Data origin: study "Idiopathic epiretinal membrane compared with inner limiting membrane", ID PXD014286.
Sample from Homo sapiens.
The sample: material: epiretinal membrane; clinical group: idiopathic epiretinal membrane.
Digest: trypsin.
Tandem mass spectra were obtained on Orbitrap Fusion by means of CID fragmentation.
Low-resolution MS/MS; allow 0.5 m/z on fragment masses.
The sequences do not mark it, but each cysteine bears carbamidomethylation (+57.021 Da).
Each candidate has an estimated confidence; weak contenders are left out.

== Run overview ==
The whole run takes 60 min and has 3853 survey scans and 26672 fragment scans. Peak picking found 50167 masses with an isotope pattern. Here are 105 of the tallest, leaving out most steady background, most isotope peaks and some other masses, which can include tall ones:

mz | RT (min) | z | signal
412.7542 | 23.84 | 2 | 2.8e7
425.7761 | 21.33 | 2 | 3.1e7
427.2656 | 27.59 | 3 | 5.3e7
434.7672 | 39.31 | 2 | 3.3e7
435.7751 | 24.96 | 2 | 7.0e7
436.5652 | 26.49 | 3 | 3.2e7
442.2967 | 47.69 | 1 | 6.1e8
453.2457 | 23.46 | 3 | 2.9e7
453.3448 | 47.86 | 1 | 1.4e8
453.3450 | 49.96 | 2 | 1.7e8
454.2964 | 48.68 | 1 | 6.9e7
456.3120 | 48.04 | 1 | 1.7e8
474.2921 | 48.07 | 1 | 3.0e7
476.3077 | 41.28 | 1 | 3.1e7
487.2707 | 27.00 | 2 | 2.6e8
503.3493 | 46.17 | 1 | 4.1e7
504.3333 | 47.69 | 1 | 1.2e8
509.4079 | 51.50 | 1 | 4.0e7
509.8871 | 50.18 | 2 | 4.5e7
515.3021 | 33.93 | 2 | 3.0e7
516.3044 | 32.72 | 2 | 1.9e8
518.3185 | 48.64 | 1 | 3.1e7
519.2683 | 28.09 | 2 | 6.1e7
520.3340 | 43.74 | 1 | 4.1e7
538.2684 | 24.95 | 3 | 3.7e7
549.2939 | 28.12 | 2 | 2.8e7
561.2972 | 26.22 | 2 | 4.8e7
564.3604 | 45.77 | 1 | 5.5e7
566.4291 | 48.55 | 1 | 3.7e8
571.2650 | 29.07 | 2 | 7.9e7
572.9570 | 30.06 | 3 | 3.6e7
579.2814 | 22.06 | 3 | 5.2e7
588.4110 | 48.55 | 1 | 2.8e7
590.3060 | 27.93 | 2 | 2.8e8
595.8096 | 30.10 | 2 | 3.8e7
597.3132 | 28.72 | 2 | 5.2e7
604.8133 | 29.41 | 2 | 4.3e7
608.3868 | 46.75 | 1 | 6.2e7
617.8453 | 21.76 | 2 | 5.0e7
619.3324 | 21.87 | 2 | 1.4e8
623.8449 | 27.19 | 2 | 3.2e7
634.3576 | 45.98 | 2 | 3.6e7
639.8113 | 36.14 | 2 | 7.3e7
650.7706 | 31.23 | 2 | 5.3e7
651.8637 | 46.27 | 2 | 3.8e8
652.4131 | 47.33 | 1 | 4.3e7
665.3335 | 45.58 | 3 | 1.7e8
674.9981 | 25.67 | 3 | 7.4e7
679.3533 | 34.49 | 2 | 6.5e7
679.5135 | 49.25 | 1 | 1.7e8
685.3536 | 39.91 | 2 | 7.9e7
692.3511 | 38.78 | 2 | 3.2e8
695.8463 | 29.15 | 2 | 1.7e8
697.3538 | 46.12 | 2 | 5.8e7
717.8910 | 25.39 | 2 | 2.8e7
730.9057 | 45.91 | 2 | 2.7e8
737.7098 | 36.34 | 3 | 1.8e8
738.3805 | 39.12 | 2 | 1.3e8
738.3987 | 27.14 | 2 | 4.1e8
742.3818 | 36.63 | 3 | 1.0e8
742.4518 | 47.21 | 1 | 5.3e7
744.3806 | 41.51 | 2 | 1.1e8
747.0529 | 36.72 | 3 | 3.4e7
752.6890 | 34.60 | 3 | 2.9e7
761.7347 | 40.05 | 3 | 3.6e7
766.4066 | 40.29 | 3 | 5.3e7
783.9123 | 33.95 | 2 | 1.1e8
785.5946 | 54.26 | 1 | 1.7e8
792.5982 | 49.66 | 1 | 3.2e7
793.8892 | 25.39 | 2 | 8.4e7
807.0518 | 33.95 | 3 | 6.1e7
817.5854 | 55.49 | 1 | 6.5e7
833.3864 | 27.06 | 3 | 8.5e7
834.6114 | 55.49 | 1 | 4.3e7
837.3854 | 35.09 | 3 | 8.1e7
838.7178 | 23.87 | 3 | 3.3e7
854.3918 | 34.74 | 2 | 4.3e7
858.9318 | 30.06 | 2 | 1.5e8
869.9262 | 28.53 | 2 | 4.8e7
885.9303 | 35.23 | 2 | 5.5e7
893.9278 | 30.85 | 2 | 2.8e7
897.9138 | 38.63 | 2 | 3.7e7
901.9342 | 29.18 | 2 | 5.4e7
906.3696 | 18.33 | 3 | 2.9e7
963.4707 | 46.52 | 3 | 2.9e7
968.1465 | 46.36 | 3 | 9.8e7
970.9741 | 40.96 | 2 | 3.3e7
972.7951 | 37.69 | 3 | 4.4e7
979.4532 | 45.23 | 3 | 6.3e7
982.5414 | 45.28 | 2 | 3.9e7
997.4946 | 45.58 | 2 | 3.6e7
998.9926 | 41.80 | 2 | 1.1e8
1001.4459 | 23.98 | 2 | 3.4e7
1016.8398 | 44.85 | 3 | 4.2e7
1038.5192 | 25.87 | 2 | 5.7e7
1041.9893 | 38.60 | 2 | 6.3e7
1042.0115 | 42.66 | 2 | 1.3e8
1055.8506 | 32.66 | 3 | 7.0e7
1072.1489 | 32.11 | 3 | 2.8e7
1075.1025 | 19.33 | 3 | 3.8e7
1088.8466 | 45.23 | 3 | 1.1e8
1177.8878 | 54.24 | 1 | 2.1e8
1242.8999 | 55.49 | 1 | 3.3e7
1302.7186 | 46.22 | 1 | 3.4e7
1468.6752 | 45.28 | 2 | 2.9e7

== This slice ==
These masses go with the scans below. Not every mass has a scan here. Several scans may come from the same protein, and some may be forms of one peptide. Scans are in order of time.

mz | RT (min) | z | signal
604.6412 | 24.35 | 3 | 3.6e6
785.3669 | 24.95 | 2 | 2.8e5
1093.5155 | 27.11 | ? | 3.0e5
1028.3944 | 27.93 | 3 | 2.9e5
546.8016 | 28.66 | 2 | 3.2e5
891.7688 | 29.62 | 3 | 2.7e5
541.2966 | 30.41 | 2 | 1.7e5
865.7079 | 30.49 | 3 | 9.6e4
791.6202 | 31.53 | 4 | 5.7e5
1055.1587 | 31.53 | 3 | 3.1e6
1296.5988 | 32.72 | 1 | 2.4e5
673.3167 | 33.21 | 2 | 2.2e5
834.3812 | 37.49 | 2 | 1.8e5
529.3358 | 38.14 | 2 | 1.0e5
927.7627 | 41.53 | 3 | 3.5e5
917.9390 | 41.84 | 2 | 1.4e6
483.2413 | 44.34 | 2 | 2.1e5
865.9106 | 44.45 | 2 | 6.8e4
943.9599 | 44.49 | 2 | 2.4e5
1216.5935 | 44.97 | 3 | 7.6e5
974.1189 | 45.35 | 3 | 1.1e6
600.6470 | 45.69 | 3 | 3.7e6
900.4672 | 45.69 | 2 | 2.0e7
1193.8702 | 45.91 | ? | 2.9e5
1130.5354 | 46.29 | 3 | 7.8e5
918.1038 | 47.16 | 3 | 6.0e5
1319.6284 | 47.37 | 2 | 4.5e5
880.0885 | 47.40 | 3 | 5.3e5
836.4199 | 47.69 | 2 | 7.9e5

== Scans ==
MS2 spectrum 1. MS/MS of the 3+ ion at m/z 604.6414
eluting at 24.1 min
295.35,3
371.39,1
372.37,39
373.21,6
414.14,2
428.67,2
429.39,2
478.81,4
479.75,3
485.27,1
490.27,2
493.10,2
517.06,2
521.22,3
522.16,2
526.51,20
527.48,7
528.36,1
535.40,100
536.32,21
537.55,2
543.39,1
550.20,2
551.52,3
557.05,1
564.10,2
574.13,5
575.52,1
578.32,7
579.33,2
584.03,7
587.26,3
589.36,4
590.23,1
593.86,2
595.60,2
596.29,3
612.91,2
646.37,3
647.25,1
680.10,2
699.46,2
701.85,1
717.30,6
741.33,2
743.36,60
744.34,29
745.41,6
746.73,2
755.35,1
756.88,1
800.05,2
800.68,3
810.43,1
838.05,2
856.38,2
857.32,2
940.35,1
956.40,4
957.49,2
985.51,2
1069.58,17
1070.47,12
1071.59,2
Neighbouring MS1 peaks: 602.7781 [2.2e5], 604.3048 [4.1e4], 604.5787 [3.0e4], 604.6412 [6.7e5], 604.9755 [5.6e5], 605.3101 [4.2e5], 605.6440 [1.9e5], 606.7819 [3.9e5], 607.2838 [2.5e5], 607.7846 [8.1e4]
Peak annotations: 589.36 y5 | 295.35 y5++ | 646.37 y6 | 372.37 y7++ | 856.38 y8 | 800.05 y16++ | 956.40 b10 | 478.81 b10++ | 1069.58 b11 | 535.40 b11++ | 584.03 b12++ | 717.30 b15++ | 526.51 b11-H2O++ | 743.36 y7 or y15++ | 590.23 y5 M+1 | 647.25 y6 M+1 | 957.49 b10 M+1 | 1070.47 b11 M+1
First choice: GRP[+15.9949]GTP[+15.9949]GTAEIPGPP[+15.9949]GFR
ID confidence: moderate

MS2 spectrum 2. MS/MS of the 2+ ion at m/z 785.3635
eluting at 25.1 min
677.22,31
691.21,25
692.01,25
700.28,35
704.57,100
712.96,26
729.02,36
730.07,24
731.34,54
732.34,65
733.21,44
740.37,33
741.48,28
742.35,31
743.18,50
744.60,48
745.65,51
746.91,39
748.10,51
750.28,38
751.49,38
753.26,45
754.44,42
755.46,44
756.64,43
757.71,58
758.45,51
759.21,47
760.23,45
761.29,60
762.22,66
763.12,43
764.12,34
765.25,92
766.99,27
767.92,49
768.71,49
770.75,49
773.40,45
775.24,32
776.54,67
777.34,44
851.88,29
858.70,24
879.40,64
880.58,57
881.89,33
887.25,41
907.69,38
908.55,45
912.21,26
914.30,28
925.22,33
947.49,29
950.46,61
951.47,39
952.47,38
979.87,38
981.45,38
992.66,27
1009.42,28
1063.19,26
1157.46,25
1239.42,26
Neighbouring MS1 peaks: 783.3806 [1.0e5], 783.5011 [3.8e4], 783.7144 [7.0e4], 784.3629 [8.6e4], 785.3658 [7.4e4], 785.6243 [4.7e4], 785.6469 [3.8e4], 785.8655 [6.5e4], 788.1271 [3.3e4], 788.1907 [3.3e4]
Peak annotations: 879.40 y9 | 950.46 y10 | 1239.42 y12 | 691.21 b6 | 1157.46 b11 | 776.54 prec-H2O++ | 951.47 y10 M+1
First choice: CAVCEAPAQAVAVHS
ID confidence: weak

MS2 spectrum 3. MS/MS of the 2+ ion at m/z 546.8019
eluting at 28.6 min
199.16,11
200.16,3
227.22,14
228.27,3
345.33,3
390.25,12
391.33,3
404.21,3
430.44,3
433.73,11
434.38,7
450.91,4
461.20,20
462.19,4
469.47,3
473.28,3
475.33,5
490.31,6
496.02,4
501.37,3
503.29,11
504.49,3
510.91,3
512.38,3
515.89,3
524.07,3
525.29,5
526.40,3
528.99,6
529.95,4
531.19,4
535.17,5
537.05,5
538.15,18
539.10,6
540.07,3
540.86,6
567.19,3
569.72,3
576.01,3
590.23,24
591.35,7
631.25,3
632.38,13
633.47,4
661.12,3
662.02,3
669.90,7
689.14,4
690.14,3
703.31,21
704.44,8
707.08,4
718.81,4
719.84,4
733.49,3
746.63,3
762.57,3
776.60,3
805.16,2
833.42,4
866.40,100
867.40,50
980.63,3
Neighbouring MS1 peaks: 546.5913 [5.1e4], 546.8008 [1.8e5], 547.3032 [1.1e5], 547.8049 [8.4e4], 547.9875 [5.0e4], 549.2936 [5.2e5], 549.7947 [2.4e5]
Peak annotations: 461.20 y4 | 590.23 y5 | 703.31 y6 | 866.40 y7 | 433.73 y7++ | 227.22 b2 | 390.25 b3 | 503.29 b4 | 632.38 b5 | 199.16 a2 | 475.33 a4 | 391.33 b3 M+1 | 462.19 y4 M+1 | 504.49 b4 M+1 | 591.35 y5 M+1 | 633.47 b5 M+1 | 704.44 y6 M+1 | 867.40 y7 M+1
First choice: LLYLEEGQK
ID confidence: very strong

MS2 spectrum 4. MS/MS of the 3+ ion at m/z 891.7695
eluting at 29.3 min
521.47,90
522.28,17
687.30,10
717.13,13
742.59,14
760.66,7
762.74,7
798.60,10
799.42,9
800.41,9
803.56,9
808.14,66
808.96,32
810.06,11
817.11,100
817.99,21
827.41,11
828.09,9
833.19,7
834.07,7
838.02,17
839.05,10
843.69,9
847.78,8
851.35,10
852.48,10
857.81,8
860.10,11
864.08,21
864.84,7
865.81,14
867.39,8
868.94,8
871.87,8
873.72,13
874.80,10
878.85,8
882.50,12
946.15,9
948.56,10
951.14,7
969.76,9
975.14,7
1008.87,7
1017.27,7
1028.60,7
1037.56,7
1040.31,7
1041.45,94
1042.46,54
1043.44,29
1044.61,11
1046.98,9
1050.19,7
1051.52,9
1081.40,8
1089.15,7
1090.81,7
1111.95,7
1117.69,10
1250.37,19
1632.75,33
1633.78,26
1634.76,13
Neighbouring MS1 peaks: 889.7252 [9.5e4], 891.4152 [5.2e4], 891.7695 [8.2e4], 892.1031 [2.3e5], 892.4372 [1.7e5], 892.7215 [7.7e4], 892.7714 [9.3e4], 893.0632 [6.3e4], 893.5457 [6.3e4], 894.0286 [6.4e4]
Peak annotations: 687.30 y5 | 1041.45 y8 | 521.47 y8++ | 1089.15 y19++ | 717.13 b14++ | 760.66 b15++ | 1632.75 b16 | 817.11 b16++ | 865.81 b17++ | 1250.37 b23++ | 808.14 b16-H2O++ | 1633.78 b16 M+1
First choice: EAPAQAVAVHSQDQSIPPCPQTWR
ID confidence: moderate

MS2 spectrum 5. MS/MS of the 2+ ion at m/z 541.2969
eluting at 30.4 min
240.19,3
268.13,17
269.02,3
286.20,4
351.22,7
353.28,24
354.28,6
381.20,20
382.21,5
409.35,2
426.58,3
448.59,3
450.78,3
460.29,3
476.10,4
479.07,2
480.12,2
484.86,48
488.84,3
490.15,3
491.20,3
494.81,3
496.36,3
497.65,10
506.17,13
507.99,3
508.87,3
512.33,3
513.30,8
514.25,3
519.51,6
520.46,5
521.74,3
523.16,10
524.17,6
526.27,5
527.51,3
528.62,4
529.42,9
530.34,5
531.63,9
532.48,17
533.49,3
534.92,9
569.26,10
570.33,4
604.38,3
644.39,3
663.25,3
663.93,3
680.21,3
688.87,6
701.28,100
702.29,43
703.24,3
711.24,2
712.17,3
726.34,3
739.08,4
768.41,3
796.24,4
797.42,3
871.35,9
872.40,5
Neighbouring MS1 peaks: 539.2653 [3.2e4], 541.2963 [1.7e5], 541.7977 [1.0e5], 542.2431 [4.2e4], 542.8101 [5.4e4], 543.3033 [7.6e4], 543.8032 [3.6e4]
Peak annotations: 476.10 y4 | 701.28 y7 | 871.35 y9 | 484.86 y10++ | 268.13 b3 | 381.20 b4 | 460.29 b5-H2O | 240.19 a3 | 353.28 a4 | 532.48 prec-H2O++ | 382.21 b4 M+1 | 702.29 y7 M+1 | 872.40 y9 M+1
First choice: IPGLPGAPGM[+15.9949]R
ID confidence: moderate
Other possibilities: IPGLP[+15.9949]GAPGMR [very weak]
The fragments leave the site open.

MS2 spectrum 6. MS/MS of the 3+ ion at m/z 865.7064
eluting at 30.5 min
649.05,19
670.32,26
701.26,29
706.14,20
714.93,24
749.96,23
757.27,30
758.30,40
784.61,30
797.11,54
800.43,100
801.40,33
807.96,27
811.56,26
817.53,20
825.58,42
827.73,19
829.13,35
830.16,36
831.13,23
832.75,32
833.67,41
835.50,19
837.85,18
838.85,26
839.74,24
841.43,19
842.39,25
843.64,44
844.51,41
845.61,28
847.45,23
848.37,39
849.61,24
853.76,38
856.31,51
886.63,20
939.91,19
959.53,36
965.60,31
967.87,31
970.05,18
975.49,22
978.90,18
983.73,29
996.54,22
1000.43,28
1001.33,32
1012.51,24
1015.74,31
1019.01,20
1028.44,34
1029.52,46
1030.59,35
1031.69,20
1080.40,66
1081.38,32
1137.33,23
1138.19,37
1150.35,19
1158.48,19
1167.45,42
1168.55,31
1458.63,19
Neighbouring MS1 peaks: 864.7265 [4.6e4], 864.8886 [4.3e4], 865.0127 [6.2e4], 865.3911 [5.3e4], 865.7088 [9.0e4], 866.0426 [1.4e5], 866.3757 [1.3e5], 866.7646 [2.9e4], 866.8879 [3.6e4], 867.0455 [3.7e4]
Peak annotations: 1080.40 y9 | 1167.45 y10 | 842.39 y15++ | 670.32 b7 | 714.93 b15++ | 758.30 b16++ | 835.50 b18++ | 1015.74 b21++ | 1137.33 b23++ | 1150.35 y10-NH3 or b13-H2O | 1081.38 y9 M+1 | 1168.55 y10 M+1
First choice: MHTGAGDQGGGQALM[+15.9949]SPGSCLEDFR
ID confidence: moderate
Other possibilities: M[+15.9949]HTGAGDQGGGQALMSPGSCLEDFR [very weak]
The fragments leave the site open.

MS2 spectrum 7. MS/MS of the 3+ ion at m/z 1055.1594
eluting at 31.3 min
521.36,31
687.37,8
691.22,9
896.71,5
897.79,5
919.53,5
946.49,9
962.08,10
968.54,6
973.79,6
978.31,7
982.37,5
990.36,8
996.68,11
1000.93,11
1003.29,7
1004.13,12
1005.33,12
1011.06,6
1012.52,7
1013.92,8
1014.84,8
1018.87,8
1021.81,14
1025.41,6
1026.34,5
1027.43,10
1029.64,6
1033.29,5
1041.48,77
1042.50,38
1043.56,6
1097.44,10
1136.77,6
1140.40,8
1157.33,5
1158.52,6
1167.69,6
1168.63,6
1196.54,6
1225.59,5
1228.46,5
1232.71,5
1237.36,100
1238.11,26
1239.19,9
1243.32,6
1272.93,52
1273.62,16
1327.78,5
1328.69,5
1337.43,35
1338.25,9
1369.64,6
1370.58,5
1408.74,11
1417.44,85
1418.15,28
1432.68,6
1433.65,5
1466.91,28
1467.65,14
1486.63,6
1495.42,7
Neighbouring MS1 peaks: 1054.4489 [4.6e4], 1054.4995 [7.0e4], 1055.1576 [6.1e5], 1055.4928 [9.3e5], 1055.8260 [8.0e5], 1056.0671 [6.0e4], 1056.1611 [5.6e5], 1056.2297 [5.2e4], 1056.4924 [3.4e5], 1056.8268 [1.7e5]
Peak annotations: 687.37 y5 | 1041.48 y8 | 521.36 y8++ | 1369.64 y11 | 968.54 y16++ | 1004.13 y17++ | 1237.36 y22++ | 1272.93 y23++ | 1337.43 y24++ | 1417.44 y25++ | 1466.91 y26++ | 691.22 b6 | 1157.33 b11 | 1228.46 b12 | 1327.78 b13 | 962.08 b18++ | 1005.33 b19++ | 1495.42 b27++ | 1467.65 y12-NH3 | 1140.40 b11-NH3 | 996.68 b19-H2O++ | 1042.50 y8 M+1 | 1370.58 y11 M+1
First choice: CAVCEAPAQAVAVHSQDQSIPPCPQTWR
ID confidence: very strong

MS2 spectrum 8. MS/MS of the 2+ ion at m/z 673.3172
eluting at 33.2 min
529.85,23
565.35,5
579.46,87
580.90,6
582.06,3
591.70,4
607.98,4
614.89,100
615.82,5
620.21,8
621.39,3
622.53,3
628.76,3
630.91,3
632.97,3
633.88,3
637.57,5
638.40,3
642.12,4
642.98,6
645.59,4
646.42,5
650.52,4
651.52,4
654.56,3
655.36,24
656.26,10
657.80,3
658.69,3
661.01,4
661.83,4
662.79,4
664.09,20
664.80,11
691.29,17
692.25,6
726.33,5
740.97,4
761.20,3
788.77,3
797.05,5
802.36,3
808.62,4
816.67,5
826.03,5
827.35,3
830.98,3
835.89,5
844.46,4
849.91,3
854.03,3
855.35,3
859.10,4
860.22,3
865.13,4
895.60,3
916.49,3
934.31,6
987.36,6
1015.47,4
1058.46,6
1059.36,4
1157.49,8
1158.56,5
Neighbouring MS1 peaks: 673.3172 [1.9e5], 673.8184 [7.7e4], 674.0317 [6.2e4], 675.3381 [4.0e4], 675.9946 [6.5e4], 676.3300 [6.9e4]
Peak annotations: 655.36 y7 | 726.33 y8 | 855.35 y9 | 1015.47 y10 | 620.21 b5 | 691.29 b6 | 987.36 b9 | 1058.46 b10 | 1157.49 b11 | 664.09 prec-H2O++ | 621.39 b5 M+1 | 656.26 y7 M+1 | 692.25 b6 M+1 | 1059.36 b10 M+1 | 1158.56 b11 M+1
First choice: CAVCEAPAQAVAV
ID confidence: very strong

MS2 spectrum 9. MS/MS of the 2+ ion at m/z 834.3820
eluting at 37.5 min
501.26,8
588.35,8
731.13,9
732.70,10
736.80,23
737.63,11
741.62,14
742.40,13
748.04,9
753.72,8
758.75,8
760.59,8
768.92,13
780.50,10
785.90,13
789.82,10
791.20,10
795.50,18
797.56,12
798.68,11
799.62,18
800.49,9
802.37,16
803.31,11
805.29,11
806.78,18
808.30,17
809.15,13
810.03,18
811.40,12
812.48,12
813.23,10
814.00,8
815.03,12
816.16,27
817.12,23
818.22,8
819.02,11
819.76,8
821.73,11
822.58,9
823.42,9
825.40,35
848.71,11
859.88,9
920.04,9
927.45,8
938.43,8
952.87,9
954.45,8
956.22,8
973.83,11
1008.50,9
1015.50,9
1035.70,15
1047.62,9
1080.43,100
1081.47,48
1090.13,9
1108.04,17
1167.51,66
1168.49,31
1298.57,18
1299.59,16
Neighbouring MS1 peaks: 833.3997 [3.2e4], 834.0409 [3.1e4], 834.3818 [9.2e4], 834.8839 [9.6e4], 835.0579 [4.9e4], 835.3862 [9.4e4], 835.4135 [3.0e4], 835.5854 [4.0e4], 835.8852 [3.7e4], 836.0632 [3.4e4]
Peak annotations: 1080.43 y9 | 1167.51 y10 | 1298.57 y11 | 501.26 b5 | 588.35 b6 | 811.40 b9-H2O | 825.40 prec-H2O++ | 1081.47 y9 M+1 | 1168.49 y10 M+1 | 1299.59 y11 M+1
First choice: GQALMSPGSCLEDFR
ID confidence: moderate

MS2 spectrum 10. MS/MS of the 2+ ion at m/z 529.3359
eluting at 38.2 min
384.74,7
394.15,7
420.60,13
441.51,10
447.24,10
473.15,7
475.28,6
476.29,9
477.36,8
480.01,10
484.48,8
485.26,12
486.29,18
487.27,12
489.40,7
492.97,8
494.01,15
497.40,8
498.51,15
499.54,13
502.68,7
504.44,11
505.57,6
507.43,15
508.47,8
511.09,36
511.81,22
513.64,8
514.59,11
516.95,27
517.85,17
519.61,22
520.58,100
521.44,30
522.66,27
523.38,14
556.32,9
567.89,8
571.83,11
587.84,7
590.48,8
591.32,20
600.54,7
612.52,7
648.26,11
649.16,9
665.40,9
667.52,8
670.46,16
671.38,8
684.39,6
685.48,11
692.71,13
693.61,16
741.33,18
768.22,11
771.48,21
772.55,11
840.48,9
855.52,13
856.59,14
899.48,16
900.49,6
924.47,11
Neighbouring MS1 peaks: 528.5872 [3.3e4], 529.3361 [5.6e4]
Peak annotations: 486.29 y4 | 670.46 y6 | 771.48 y7 | 899.48 y9 | 494.01 y10++ | 685.48 b8 | 667.52 b8-H2O | 520.58 prec-H2O++ | 671.38 y6 M+1 | 772.55 y7 M+1 | 900.49 y9 M+1
First choice: ASGATALLLLK
ID confidence: very strong

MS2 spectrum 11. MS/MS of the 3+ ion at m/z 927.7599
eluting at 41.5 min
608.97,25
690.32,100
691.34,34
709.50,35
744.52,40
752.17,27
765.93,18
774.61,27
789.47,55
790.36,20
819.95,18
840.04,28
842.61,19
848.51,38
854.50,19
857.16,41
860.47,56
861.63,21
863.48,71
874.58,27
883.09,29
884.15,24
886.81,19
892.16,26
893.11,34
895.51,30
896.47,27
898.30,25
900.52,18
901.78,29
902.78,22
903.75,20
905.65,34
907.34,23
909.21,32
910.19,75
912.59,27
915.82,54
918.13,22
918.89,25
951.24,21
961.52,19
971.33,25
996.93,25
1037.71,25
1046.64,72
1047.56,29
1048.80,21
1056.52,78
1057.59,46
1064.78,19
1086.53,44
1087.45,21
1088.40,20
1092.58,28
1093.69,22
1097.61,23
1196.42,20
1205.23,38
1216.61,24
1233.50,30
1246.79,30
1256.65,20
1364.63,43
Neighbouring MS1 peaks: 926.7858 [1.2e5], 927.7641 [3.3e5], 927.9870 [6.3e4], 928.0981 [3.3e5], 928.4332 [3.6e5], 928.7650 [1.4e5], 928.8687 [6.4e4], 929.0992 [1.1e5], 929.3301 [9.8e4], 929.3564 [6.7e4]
Peak annotations: 690.32 y6 | 789.47 y7 | 860.47 y8 | 1056.52 y10 | 1216.61 y11 | 608.97 y11++ | 709.50 y13++ | 848.51 y15++ | 912.59 y16++ | 1086.53 b9 | 1233.50 b10 | 1364.63 b11 | 863.48 b14++ | 961.52 b16++ | 996.93 b17++ | 1046.64 b18++ | 1205.23 b21++ | 854.50 b14-H2O++ | 1246.79 b22-H2O++ | 691.34 y6 M+1 | 790.36 y7 M+1 | 861.63 y8 M+1 | 1057.59 y10 M+1 | 1087.45 b9 M+1
First choice: QIIDEEETQFMSNCPVAVTESTPR
ID confidence: strong

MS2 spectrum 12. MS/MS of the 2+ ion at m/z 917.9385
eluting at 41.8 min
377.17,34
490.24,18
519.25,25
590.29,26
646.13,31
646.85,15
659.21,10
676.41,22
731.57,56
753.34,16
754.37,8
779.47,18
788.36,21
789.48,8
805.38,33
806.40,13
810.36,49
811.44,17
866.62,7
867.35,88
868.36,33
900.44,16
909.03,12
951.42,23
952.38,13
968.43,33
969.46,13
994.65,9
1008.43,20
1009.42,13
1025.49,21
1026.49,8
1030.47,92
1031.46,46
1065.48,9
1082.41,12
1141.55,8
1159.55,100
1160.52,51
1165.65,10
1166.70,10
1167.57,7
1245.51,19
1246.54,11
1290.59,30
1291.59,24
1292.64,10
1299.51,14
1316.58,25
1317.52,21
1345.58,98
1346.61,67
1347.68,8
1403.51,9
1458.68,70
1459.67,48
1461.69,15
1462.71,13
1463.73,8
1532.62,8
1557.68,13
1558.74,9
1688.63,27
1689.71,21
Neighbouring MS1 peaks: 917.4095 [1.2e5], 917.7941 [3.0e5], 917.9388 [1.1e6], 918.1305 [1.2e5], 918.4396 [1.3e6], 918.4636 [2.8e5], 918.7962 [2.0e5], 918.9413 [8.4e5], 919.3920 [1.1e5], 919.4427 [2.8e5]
Peak annotations: 519.25 y5 | 590.29 y6 | 753.34 y7 | 810.36 y8 | 867.35 y9 | 1030.47 y10 | 1159.55 y11 | 1345.58 y12 | 1458.68 y13 | 1557.68 y14 | 779.47 y14++ | 377.17 b3 | 490.24 b4 | 676.41 b5 | 805.38 b6 | 968.43 b7 | 1025.49 b8 | 1082.41 b9 | 1245.51 b10 | 1316.58 b11 | 1403.51 b12 | 1532.62 b13 | 1688.63 b15 | 1141.55 y11-H2O | 659.21 b5-NH3 | 788.36 b6-NH3 | 951.42 b7-NH3 | 1008.43 b8-NH3 | 1065.48 b9-NH3 | 1299.51 b11-NH3 | 909.03 prec-H2O++ | 754.37 y7 M+1 | 789.48 b6-NH3 M+1 | 806.40 b6 M+1 | 811.44 y8 M+1 | 868.36 y9 M+1 | 952.38 b7-NH3 M+1 | 969.46 b7 M+1 | 1009.42 b8-NH3 M+1 | 1026.49 b8 M+1 | 1031.46 y10 M+1 | 1160.52 y11 M+1 | 1246.54 b10 M+1 | 1317.52 b11 M+1 | 1346.61 y12 M+1 | 1459.67 y13 M+1 | 1558.74 y14 M+1 | 1689.71 b15 M+1
First choice: NYVLWEYGGYASEGVK
ID confidence: very strong

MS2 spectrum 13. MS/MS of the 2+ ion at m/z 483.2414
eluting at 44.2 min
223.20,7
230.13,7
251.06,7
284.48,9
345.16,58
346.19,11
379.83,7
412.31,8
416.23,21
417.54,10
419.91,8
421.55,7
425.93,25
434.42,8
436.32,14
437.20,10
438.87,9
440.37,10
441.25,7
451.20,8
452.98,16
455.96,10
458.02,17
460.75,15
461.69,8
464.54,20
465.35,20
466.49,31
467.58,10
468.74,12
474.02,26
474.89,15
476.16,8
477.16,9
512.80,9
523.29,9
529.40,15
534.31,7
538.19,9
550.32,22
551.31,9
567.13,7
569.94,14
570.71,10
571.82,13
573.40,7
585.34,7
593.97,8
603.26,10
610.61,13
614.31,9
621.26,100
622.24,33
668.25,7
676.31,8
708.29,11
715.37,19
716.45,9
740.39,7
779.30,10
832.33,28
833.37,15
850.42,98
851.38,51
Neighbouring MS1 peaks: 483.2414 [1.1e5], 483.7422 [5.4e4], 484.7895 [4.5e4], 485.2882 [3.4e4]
Peak annotations: 345.16 y4 | 416.23 y5 | 529.40 y6 | 715.37 y7 | 251.06 b2 | 437.20 b3 | 550.32 b4 | 621.26 b5 | 708.29 b6 | 779.30 b7 | 850.42 b8 | 603.26 b5-H2O | 832.33 b8-H2O | 223.20 a2 | 551.31 b4 M+1 | 622.24 b5 M+1 | 716.45 y7 M+1 | 833.37 b8-H2O M+1 | 851.38 b8 M+1
First choice: SYWLASAAP
ID confidence: very strong

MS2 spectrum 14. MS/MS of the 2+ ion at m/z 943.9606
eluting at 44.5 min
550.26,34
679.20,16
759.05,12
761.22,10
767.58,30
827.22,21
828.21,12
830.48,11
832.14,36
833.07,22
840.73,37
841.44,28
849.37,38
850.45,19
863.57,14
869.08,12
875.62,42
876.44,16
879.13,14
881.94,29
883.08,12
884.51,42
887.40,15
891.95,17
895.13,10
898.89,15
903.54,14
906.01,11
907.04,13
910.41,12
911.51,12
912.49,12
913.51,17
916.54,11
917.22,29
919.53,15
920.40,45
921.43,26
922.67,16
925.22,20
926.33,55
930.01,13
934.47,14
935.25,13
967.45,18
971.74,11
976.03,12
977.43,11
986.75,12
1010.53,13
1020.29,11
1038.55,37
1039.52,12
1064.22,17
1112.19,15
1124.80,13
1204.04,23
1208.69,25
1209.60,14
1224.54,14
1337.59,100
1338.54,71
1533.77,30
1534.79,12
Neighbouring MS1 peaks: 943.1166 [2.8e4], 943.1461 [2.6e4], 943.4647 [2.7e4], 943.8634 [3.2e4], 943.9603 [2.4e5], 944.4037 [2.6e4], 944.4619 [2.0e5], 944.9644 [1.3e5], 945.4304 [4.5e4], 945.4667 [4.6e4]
Peak annotations: 550.26 y5 | 910.41 y8 | 967.45 y9 | 1038.55 y10 | 1208.69 y12 | 679.20 b6 | 849.37 b8 | 920.40 b9 | 977.43 b10 | 1224.54 b12 | 1337.59 b13 | 1533.77 b15 | 884.51 b17++ | 850.45 b8 M+1 | 921.43 b9 M+1 | 1039.52 y10 M+1 | 1209.60 y12 M+1 | 1338.54 b13 M+1 | 1534.79 b15 M+1
First choice: AHNQDLGLAGSCLPVFST
ID confidence: very strong

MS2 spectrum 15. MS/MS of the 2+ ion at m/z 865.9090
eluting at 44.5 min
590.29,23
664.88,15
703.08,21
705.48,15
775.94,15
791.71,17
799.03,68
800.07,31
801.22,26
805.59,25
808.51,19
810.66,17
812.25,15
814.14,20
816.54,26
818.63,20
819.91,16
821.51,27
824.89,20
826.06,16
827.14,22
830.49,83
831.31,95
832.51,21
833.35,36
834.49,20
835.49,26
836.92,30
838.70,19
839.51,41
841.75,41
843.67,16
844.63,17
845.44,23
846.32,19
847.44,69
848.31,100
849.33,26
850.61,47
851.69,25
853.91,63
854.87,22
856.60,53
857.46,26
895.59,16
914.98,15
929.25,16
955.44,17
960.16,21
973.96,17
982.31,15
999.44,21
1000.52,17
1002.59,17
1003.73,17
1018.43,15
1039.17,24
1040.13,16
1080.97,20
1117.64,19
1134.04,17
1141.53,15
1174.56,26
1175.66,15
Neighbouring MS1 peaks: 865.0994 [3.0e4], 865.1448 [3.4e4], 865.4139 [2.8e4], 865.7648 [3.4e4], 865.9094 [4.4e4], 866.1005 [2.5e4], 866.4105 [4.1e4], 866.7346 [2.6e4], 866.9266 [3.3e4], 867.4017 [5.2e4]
Peak annotations: 590.29 y5 | 816.54 y7 | 1002.59 y9 | 1117.64 y10 | 1174.56 y11 | 1141.53 b10 | 856.60 prec-H2O++ | 1175.66 y11 M+1
First choice: FDM[+15.9949]FGDGELLTQVSR
ID confidence: strong

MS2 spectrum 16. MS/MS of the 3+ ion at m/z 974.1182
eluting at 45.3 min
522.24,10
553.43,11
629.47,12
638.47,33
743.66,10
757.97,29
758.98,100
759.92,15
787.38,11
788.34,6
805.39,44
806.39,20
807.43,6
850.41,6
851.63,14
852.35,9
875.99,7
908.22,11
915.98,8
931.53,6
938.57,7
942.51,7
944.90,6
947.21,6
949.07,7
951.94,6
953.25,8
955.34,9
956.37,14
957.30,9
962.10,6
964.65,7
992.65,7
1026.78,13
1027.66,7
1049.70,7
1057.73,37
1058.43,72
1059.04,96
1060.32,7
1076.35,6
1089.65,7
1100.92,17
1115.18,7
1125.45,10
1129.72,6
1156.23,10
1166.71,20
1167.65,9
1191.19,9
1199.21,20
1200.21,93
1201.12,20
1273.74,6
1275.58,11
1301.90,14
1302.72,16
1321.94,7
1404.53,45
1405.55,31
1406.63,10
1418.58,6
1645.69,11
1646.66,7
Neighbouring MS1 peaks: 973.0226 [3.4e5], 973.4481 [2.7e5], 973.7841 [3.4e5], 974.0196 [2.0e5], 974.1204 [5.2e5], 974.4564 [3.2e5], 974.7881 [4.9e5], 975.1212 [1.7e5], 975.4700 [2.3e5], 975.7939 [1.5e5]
Peak annotations: 553.43 y11++ | 758.98 y16++ | 851.63 y18++ | 915.98 y19++ | 1058.43 y22++ | 1200.21 y25++ | 1273.74 y26++ | 1301.90 y27++ | 522.24 b5 | 805.39 b8 | 1404.53 b14 | 908.22 b19++ | 1191.19 y25-H2O++ | 787.38 b8-H2O | 638.47 y13++ or b13++ | 1275.58 y13 or b13 | 1645.69 y17 or b17 | 788.34 b8-H2O M+1 | 806.39 b8 M+1 | 1405.55 b14 M+1
First choice: GFIGFP[+15.9949]GLP[+15.9949]GDQGEPGSP[+15.9949]GP[+15.9949]P[+15.9949]GFSGIDGAR
ID confidence: very weak
Other possibilities: GFIGFP[+15.9949]GLP[+15.9949]GDQGEP[+15.9949]GSP[+15.9949]GPP[+15.9949]GFSGIDGAR [very weak]
The fragments leave the site open.

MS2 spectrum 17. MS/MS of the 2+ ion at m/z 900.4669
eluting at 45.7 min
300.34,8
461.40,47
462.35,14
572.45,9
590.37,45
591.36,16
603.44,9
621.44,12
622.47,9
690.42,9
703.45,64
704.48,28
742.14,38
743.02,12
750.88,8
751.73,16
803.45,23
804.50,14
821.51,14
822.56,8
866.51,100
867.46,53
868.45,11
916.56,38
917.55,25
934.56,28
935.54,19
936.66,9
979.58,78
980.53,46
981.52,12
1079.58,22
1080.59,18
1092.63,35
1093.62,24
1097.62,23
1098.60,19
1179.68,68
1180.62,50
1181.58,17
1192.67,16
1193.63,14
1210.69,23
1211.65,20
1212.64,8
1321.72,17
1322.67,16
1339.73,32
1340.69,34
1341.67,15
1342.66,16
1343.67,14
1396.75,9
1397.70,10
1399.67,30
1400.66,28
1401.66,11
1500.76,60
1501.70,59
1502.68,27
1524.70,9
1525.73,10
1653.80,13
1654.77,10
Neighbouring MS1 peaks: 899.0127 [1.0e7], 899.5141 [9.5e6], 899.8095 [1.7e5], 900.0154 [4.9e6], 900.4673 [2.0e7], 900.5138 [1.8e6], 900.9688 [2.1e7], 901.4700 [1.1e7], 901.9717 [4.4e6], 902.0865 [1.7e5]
Peak annotations: 461.40 y4 | 590.37 y5 | 703.45 y6 | 866.51 y7 | 979.58 y8 | 1092.63 y9 | 1179.68 y10 | 1342.66 y11 | 1399.67 y12 | 1500.76 y13 | 750.88 y13++ | 300.34 b2 | 621.44 b5 | 821.51 b7 | 934.56 b8 | 1097.62 b9 | 1210.69 b10 | 1339.73 b11 | 1396.75 b12 | 1524.70 b13 | 1653.80 b14 | 603.44 b5-H2O | 690.42 b6-H2O | 803.45 b7-H2O | 916.56 b8-H2O | 1079.58 b9-H2O | 1192.67 b10-H2O | 1321.72 b11-H2O | 462.35 y4 M+1 | 591.36 y5 M+1 | 704.48 y6 M+1 | 804.50 b7-H2O M+1 | 822.56 b7 M+1 | 867.46 y7 M+1 | 917.55 b8-H2O M+1 | 935.54 b8 M+1 | 980.53 y8 M+1 | 1080.59 b9-H2O M+1 | 1093.62 y9 M+1 | 1098.60 b9 M+1 | 1180.62 y10 M+1 | 1193.63 b10-H2O M+1 | 1211.65 b10 M+1 | 1322.67 b11-H2O M+1 | 1340.69 b11 M+1 | 1343.67 y11 M+1 | 1397.70 b12 M+1 | 1400.66 y12 M+1 | 1501.70 y13 M+1 | 1525.73 b13 M+1 | 1654.77 b14 M+1
First choice: LWTGYSLLYLEGQEK
ID confidence: very strong

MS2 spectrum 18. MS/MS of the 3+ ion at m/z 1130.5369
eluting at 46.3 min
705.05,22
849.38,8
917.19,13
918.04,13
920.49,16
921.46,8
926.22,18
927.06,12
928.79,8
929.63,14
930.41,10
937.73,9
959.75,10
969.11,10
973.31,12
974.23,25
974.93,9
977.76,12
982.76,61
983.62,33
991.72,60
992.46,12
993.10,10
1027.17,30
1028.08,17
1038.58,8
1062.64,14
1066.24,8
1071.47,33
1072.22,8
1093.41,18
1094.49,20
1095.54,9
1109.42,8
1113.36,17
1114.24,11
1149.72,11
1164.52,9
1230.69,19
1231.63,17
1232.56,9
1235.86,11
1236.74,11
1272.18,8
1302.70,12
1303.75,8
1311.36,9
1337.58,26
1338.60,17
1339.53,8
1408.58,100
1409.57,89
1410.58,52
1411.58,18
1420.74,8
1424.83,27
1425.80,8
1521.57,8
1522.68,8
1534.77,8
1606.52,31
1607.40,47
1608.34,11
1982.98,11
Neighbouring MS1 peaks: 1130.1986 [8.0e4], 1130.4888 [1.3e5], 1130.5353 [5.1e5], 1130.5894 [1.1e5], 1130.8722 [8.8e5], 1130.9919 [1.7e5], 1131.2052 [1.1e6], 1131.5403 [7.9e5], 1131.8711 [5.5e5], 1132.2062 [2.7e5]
Against scan 14, this peptide measures about 1502.68 Da heavier. Shared peaks include that scan's b8, b9 and b13.
Peak annotations: 1093.41 y8 | 1164.52 y9 | 1311.36 y10 | 1408.58 y11 | 705.05 y11++ | 1521.57 y12 | 928.79 y15++ | 1027.17 y17++ | 1235.86 y21++ | 849.38 b8 | 920.49 b9 | 1337.58 b13 | 991.72 b19++ | 1113.36 b21++ | 1230.69 b23++ | 1038.58 b28+++ | 1606.52 b29++ | 1071.47 b29+++ | 982.76 b19-H2O++ | 921.46 b9 M+1 | 1338.60 b13 M+1 | 1409.57 y11 M+1 | 1522.68 y12 M+1
First choice: AHNQDLGLAGSCLPVFSTLPFAYCNIHQVC
ID confidence: strong

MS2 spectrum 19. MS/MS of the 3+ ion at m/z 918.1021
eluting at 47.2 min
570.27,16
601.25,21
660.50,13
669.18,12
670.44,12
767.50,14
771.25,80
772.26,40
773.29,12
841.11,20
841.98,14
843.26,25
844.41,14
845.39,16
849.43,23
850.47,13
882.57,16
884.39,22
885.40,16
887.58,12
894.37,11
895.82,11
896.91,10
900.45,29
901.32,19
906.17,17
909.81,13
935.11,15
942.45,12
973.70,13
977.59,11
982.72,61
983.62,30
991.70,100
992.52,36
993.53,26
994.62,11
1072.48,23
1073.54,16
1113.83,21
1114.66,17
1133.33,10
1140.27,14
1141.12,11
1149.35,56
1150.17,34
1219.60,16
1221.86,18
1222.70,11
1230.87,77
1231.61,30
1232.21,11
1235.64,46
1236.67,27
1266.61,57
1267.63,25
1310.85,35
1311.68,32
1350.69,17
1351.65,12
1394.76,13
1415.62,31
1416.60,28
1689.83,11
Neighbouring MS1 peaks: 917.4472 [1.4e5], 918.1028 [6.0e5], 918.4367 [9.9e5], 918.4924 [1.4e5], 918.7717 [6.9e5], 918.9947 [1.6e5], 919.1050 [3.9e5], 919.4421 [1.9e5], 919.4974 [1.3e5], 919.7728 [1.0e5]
Relative to scan 18, the neutral mass is about 637.30 Da lighter. The peaks in common include scan 18's b8, b19++, b21++ and b23++. Shifted by that mass: scan 18's y11 to 771.25 (y6 here), y12 to 884.39 (y7 here).
Peak annotations: 771.25 y6 | 884.39 y7 | 1072.48 y9 | 1219.60 y10 | 1415.62 y12 | 849.43 b8 | 977.59 b10 | 669.18 b13++ | 767.50 b15++ | 841.11 b16++ | 935.11 b18++ | 991.70 b19++ | 1113.83 b21++ | 1149.35 b22++ | 1230.87 b23++ | 1310.85 b24++ | 660.50 b13-H2O++ | 982.72 b19-H2O++ | 1140.27 b22-H2O++ | 772.26 y6 M+1 | 850.47 b8 M+1 | 885.40 y7 M+1 | 1073.54 y9 M+1 | 1416.60 y12 M+1
First choice: AHNQDLGLAGSCLPVFSTLPFAYCN
ID confidence: strong

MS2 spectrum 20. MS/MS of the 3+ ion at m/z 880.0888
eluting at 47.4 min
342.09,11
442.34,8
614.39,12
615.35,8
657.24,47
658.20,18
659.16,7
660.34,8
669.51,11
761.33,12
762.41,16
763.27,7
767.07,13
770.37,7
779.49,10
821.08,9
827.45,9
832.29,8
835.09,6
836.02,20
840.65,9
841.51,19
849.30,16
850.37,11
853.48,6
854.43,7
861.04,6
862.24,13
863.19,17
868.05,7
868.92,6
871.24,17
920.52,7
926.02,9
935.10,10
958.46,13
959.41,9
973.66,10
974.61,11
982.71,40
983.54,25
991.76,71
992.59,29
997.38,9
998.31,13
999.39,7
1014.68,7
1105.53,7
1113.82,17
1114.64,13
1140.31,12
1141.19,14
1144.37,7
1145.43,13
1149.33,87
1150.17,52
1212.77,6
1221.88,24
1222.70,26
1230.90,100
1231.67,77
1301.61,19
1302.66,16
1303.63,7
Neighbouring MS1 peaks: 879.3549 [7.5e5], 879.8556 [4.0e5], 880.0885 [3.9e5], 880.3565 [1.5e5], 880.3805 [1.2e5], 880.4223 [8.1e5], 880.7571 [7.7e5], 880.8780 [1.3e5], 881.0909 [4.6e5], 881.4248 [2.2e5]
Against scan 19, this peptide measures about 114.04 Da lighter. Recurring here: that scan's b8, b13++, b18++, b19++, b21++, b22++ and b23++. Moved by the same mass: scan 19's y6 to 657.24 (y5 here), y7 to 770.37 (y6 here), y9 to 958.46 (y8 here), y10 to 1105.53 (y9 here), y12 to 1301.61 (y11 here).
Peak annotations: 342.09 y2 | 657.24 y5 | 770.37 y6 | 871.24 y7 | 958.46 y8 | 1105.53 y9 | 1301.61 y11 | 849.30 b8 | 920.52 b9 | 669.51 b13++ | 935.10 b18++ | 991.76 b19++ | 1113.82 b21++ | 1149.33 b22++ | 1230.90 b23++ | 853.48 y7-H2O | 660.34 b13-H2O++ | 926.02 b18-H2O++ | 982.71 b19-H2O++ | 658.20 y5 M+1 | 850.37 b8 M+1 | 1302.66 y11 M+1
First choice: AHNQDLGLAGSCLPVFSTLPFAYC
ID confidence: strong

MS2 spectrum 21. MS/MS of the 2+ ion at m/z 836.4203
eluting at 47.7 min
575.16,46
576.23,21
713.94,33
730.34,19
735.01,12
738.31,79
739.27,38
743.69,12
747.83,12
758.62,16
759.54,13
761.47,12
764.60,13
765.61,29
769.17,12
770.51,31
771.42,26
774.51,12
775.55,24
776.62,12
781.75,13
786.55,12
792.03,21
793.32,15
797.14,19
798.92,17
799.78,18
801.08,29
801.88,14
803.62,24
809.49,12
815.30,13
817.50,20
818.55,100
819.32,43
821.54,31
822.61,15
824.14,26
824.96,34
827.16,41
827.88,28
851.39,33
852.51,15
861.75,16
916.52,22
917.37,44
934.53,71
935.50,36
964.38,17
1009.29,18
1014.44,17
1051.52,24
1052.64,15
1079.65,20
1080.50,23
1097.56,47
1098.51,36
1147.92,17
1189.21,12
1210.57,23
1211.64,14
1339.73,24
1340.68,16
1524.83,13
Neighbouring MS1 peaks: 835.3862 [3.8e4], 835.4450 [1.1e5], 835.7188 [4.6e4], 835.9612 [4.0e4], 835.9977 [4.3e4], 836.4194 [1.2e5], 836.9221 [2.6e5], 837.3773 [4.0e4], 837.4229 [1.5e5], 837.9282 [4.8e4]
Against scan 17, this peptide measures about 128.09 Da lighter. The peaks in common include that scan's b7, b8, b9, b10, b11 and b13. Moved by the same mass: that scan's y6 to 575.16 (y5 here), y7 to 738.31 (y6 here), y8 to 851.39 (y7 here), y9 to 964.38 (y8 here), y10 to 1051.52 (y9 here).
Peak annotations: 575.16 y5 | 738.31 y6 | 851.39 y7 | 964.38 y8 | 1051.52 y9 | 821.54 b7 | 934.53 b8 | 1097.56 b9 | 1210.57 b10 | 1339.73 b11 | 1524.83 b13 | 916.52 b8-H2O | 827.16 prec-H2O++ | 576.23 y5 M+1 | 739.27 y6 M+1 | 822.61 b7 M+1 | 852.51 y7 M+1 | 935.50 b8 M+1 | 1052.64 y9 M+1 | 1098.51 b9 M+1 | 1211.64 b10 M+1 | 1340.68 b11 M+1
First choice: LWTGYSLLYLEGQE
ID confidence: very strong

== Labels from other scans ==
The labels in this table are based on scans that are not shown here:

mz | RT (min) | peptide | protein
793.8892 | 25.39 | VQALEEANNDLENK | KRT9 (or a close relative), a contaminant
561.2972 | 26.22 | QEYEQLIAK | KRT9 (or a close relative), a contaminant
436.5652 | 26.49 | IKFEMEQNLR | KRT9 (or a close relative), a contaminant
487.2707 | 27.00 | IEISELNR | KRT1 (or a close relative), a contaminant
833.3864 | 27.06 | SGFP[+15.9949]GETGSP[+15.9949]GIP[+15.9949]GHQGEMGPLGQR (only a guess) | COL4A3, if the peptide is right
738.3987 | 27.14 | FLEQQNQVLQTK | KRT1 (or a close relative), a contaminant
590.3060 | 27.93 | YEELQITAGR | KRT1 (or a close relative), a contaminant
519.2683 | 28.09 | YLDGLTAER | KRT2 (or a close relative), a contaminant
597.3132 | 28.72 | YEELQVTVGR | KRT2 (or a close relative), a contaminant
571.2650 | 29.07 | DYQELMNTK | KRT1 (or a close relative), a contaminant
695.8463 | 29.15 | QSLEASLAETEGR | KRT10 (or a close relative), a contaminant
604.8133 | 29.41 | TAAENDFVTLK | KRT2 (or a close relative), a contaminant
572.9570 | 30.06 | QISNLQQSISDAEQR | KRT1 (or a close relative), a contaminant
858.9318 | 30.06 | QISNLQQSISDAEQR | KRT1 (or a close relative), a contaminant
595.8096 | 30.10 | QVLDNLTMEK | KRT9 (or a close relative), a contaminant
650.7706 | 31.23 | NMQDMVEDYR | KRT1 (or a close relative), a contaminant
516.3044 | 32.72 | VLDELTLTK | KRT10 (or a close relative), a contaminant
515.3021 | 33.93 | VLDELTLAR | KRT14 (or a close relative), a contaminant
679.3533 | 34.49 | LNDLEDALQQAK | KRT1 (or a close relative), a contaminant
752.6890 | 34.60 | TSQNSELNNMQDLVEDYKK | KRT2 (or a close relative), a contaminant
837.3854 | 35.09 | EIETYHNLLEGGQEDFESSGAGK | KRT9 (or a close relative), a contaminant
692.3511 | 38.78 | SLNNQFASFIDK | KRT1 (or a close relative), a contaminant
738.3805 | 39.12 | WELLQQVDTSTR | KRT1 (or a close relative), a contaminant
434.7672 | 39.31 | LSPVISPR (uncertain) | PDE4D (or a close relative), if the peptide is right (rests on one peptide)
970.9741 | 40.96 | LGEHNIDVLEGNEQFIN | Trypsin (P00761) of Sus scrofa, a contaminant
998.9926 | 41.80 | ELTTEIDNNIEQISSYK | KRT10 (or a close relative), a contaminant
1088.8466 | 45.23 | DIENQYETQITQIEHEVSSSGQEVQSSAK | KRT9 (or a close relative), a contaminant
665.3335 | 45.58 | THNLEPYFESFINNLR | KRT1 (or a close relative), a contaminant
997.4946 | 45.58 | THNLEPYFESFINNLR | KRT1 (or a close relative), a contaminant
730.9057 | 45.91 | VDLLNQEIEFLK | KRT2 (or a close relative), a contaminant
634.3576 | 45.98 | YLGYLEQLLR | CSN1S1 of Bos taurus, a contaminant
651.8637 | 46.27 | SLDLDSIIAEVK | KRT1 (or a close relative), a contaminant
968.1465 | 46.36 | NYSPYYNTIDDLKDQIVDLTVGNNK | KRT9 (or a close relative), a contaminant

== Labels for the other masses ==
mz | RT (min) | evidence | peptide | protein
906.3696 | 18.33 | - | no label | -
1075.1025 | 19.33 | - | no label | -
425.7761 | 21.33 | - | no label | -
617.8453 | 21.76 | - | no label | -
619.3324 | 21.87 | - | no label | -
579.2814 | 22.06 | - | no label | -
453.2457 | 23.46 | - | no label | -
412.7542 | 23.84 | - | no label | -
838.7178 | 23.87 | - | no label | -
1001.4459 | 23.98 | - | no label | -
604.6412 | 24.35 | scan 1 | GRP[+15.9949]GTP[+15.9949]GTAEIPGPP[+15.9949]GFR (uncertain) | COL4A4, if the peptide is right
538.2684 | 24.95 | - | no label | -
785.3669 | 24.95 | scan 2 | CAVCEAPAQAVAVHS (only a guess) | COL4A4, if the peptide is right
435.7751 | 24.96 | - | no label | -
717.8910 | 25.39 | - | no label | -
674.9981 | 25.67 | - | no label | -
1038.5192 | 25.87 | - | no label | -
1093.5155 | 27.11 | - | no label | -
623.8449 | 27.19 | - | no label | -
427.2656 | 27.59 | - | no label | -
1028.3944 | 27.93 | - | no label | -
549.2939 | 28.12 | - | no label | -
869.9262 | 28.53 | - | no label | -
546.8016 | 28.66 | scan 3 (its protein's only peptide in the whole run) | LLYLEEGQK | ARHGEF3 (rests on one peptide)
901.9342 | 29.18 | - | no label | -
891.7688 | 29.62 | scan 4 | EAPAQAVAVHSQDQSIPPCPQTWR (uncertain) | COL4A4, if the peptide is right
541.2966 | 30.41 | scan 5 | IPGLPGAPGM[+15.9949]R (site uncertain) | COL4A4
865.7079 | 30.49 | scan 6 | MHTGAGDQGGGQALM[+15.9949]SPGSCLEDFR (site uncertain) | COL4A4
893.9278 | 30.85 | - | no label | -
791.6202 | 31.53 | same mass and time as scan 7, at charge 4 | CAVCEAPAQAVAVHSQDQSIPPCPQTWR | COL4A4
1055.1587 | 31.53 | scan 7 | CAVCEAPAQAVAVHSQDQSIPPCPQTWR | COL4A4
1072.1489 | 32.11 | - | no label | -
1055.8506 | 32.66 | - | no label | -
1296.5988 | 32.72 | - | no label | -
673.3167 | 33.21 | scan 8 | CAVCEAPAQAVAV | COL4A4
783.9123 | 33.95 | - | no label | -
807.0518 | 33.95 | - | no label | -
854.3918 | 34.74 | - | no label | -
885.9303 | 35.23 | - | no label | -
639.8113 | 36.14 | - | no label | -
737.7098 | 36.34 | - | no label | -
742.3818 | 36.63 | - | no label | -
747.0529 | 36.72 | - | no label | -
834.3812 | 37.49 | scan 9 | GQALMSPGSCLEDFR (uncertain) | COL4A4, if the peptide is right
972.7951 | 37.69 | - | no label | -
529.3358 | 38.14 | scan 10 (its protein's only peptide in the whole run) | ASGATALLLLK | SERPINE3 (rests on one peptide)
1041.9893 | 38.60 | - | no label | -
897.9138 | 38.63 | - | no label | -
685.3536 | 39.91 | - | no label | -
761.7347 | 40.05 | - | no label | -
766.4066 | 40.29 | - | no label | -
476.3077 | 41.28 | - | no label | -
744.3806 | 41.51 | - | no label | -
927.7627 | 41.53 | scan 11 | QIIDEEETQFMSNCPVAVTESTPR | SPON1
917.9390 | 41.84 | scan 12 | NYVLWEYGGYASEGVK | SPON1
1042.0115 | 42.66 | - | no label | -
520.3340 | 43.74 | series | likely an ethoxylated polymer, one of a series with steps of C2H4O | -
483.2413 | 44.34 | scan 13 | SYWLASAAP | COL4A4
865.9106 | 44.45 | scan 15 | FDM[+15.9949]FGDGELLTQVSR | RBP3
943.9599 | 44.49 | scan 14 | AHNQDLGLAGSCLPVFST | COL4A4
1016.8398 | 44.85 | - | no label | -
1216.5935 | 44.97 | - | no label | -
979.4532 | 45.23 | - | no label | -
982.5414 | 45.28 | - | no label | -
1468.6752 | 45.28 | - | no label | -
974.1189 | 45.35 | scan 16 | GFIGFP[+15.9949]GLP[+15.9949]GDQGEPGSP[+15.9949]GP[+15.9949]P[+15.9949]GFSGIDGAR (only a guess) | COL4A4, if the peptide is right
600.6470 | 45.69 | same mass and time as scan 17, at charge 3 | LWTGYSLLYLEGQEK | COL4A4
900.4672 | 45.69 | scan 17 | LWTGYSLLYLEGQEK | COL4A4
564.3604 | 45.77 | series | likely an ethoxylated polymer, one of a series with steps of C2H4O | -
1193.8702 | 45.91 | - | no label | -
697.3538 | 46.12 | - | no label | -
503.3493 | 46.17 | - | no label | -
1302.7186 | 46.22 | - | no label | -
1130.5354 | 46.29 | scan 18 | AHNQDLGLAGSCLPVFSTLPFAYCNIHQVC | COL4A4
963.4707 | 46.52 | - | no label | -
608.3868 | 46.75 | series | likely an ethoxylated polymer, one of a series with steps of C2H4O | -
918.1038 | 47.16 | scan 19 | AHNQDLGLAGSCLPVFSTLPFAYCN | COL4A4
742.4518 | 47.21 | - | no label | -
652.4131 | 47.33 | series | likely an ethoxylated polymer, one of a series with steps of C2H4O | -
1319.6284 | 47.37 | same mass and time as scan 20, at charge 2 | AHNQDLGLAGSCLPVFSTLPFAYC | COL4A4
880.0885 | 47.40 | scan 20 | AHNQDLGLAGSCLPVFSTLPFAYC | COL4A4
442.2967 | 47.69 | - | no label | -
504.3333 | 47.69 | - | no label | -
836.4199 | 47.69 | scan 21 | LWTGYSLLYLEGQE | COL4A4
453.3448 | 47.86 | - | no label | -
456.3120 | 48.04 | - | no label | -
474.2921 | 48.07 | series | likely an ethoxylated polymer, one of a series with steps of C2H4O | -
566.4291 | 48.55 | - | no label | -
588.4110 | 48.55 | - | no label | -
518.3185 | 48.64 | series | likely an ethoxylated polymer, one of a series with steps of C2H4O | -
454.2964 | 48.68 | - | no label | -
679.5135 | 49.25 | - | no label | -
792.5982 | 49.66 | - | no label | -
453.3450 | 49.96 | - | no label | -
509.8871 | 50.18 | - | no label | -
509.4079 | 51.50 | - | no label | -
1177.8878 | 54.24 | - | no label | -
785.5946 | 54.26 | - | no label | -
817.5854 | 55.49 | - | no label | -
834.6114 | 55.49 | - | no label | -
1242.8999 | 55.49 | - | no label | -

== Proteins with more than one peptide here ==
- Scans 5, 6, 7, 8, 13, 14, 17, 18, 19, 20 and 21: 11 peptides of Collagen alpha-4(IV) chain (COL4A4, P53420). These scans cover residues 1378-1388, 1487-1531, 1540-1548, 1566-1593 and 1603-1627 of its 1690 residues. Scans 1, 2, 4, 9 and 16 may belong here too.
- Scans 11 and 12: 2 peptides of Spondin-1 (SPON1, Q9HCB6). These scans cover residues 115-138 and 242-257 of its 807 residues.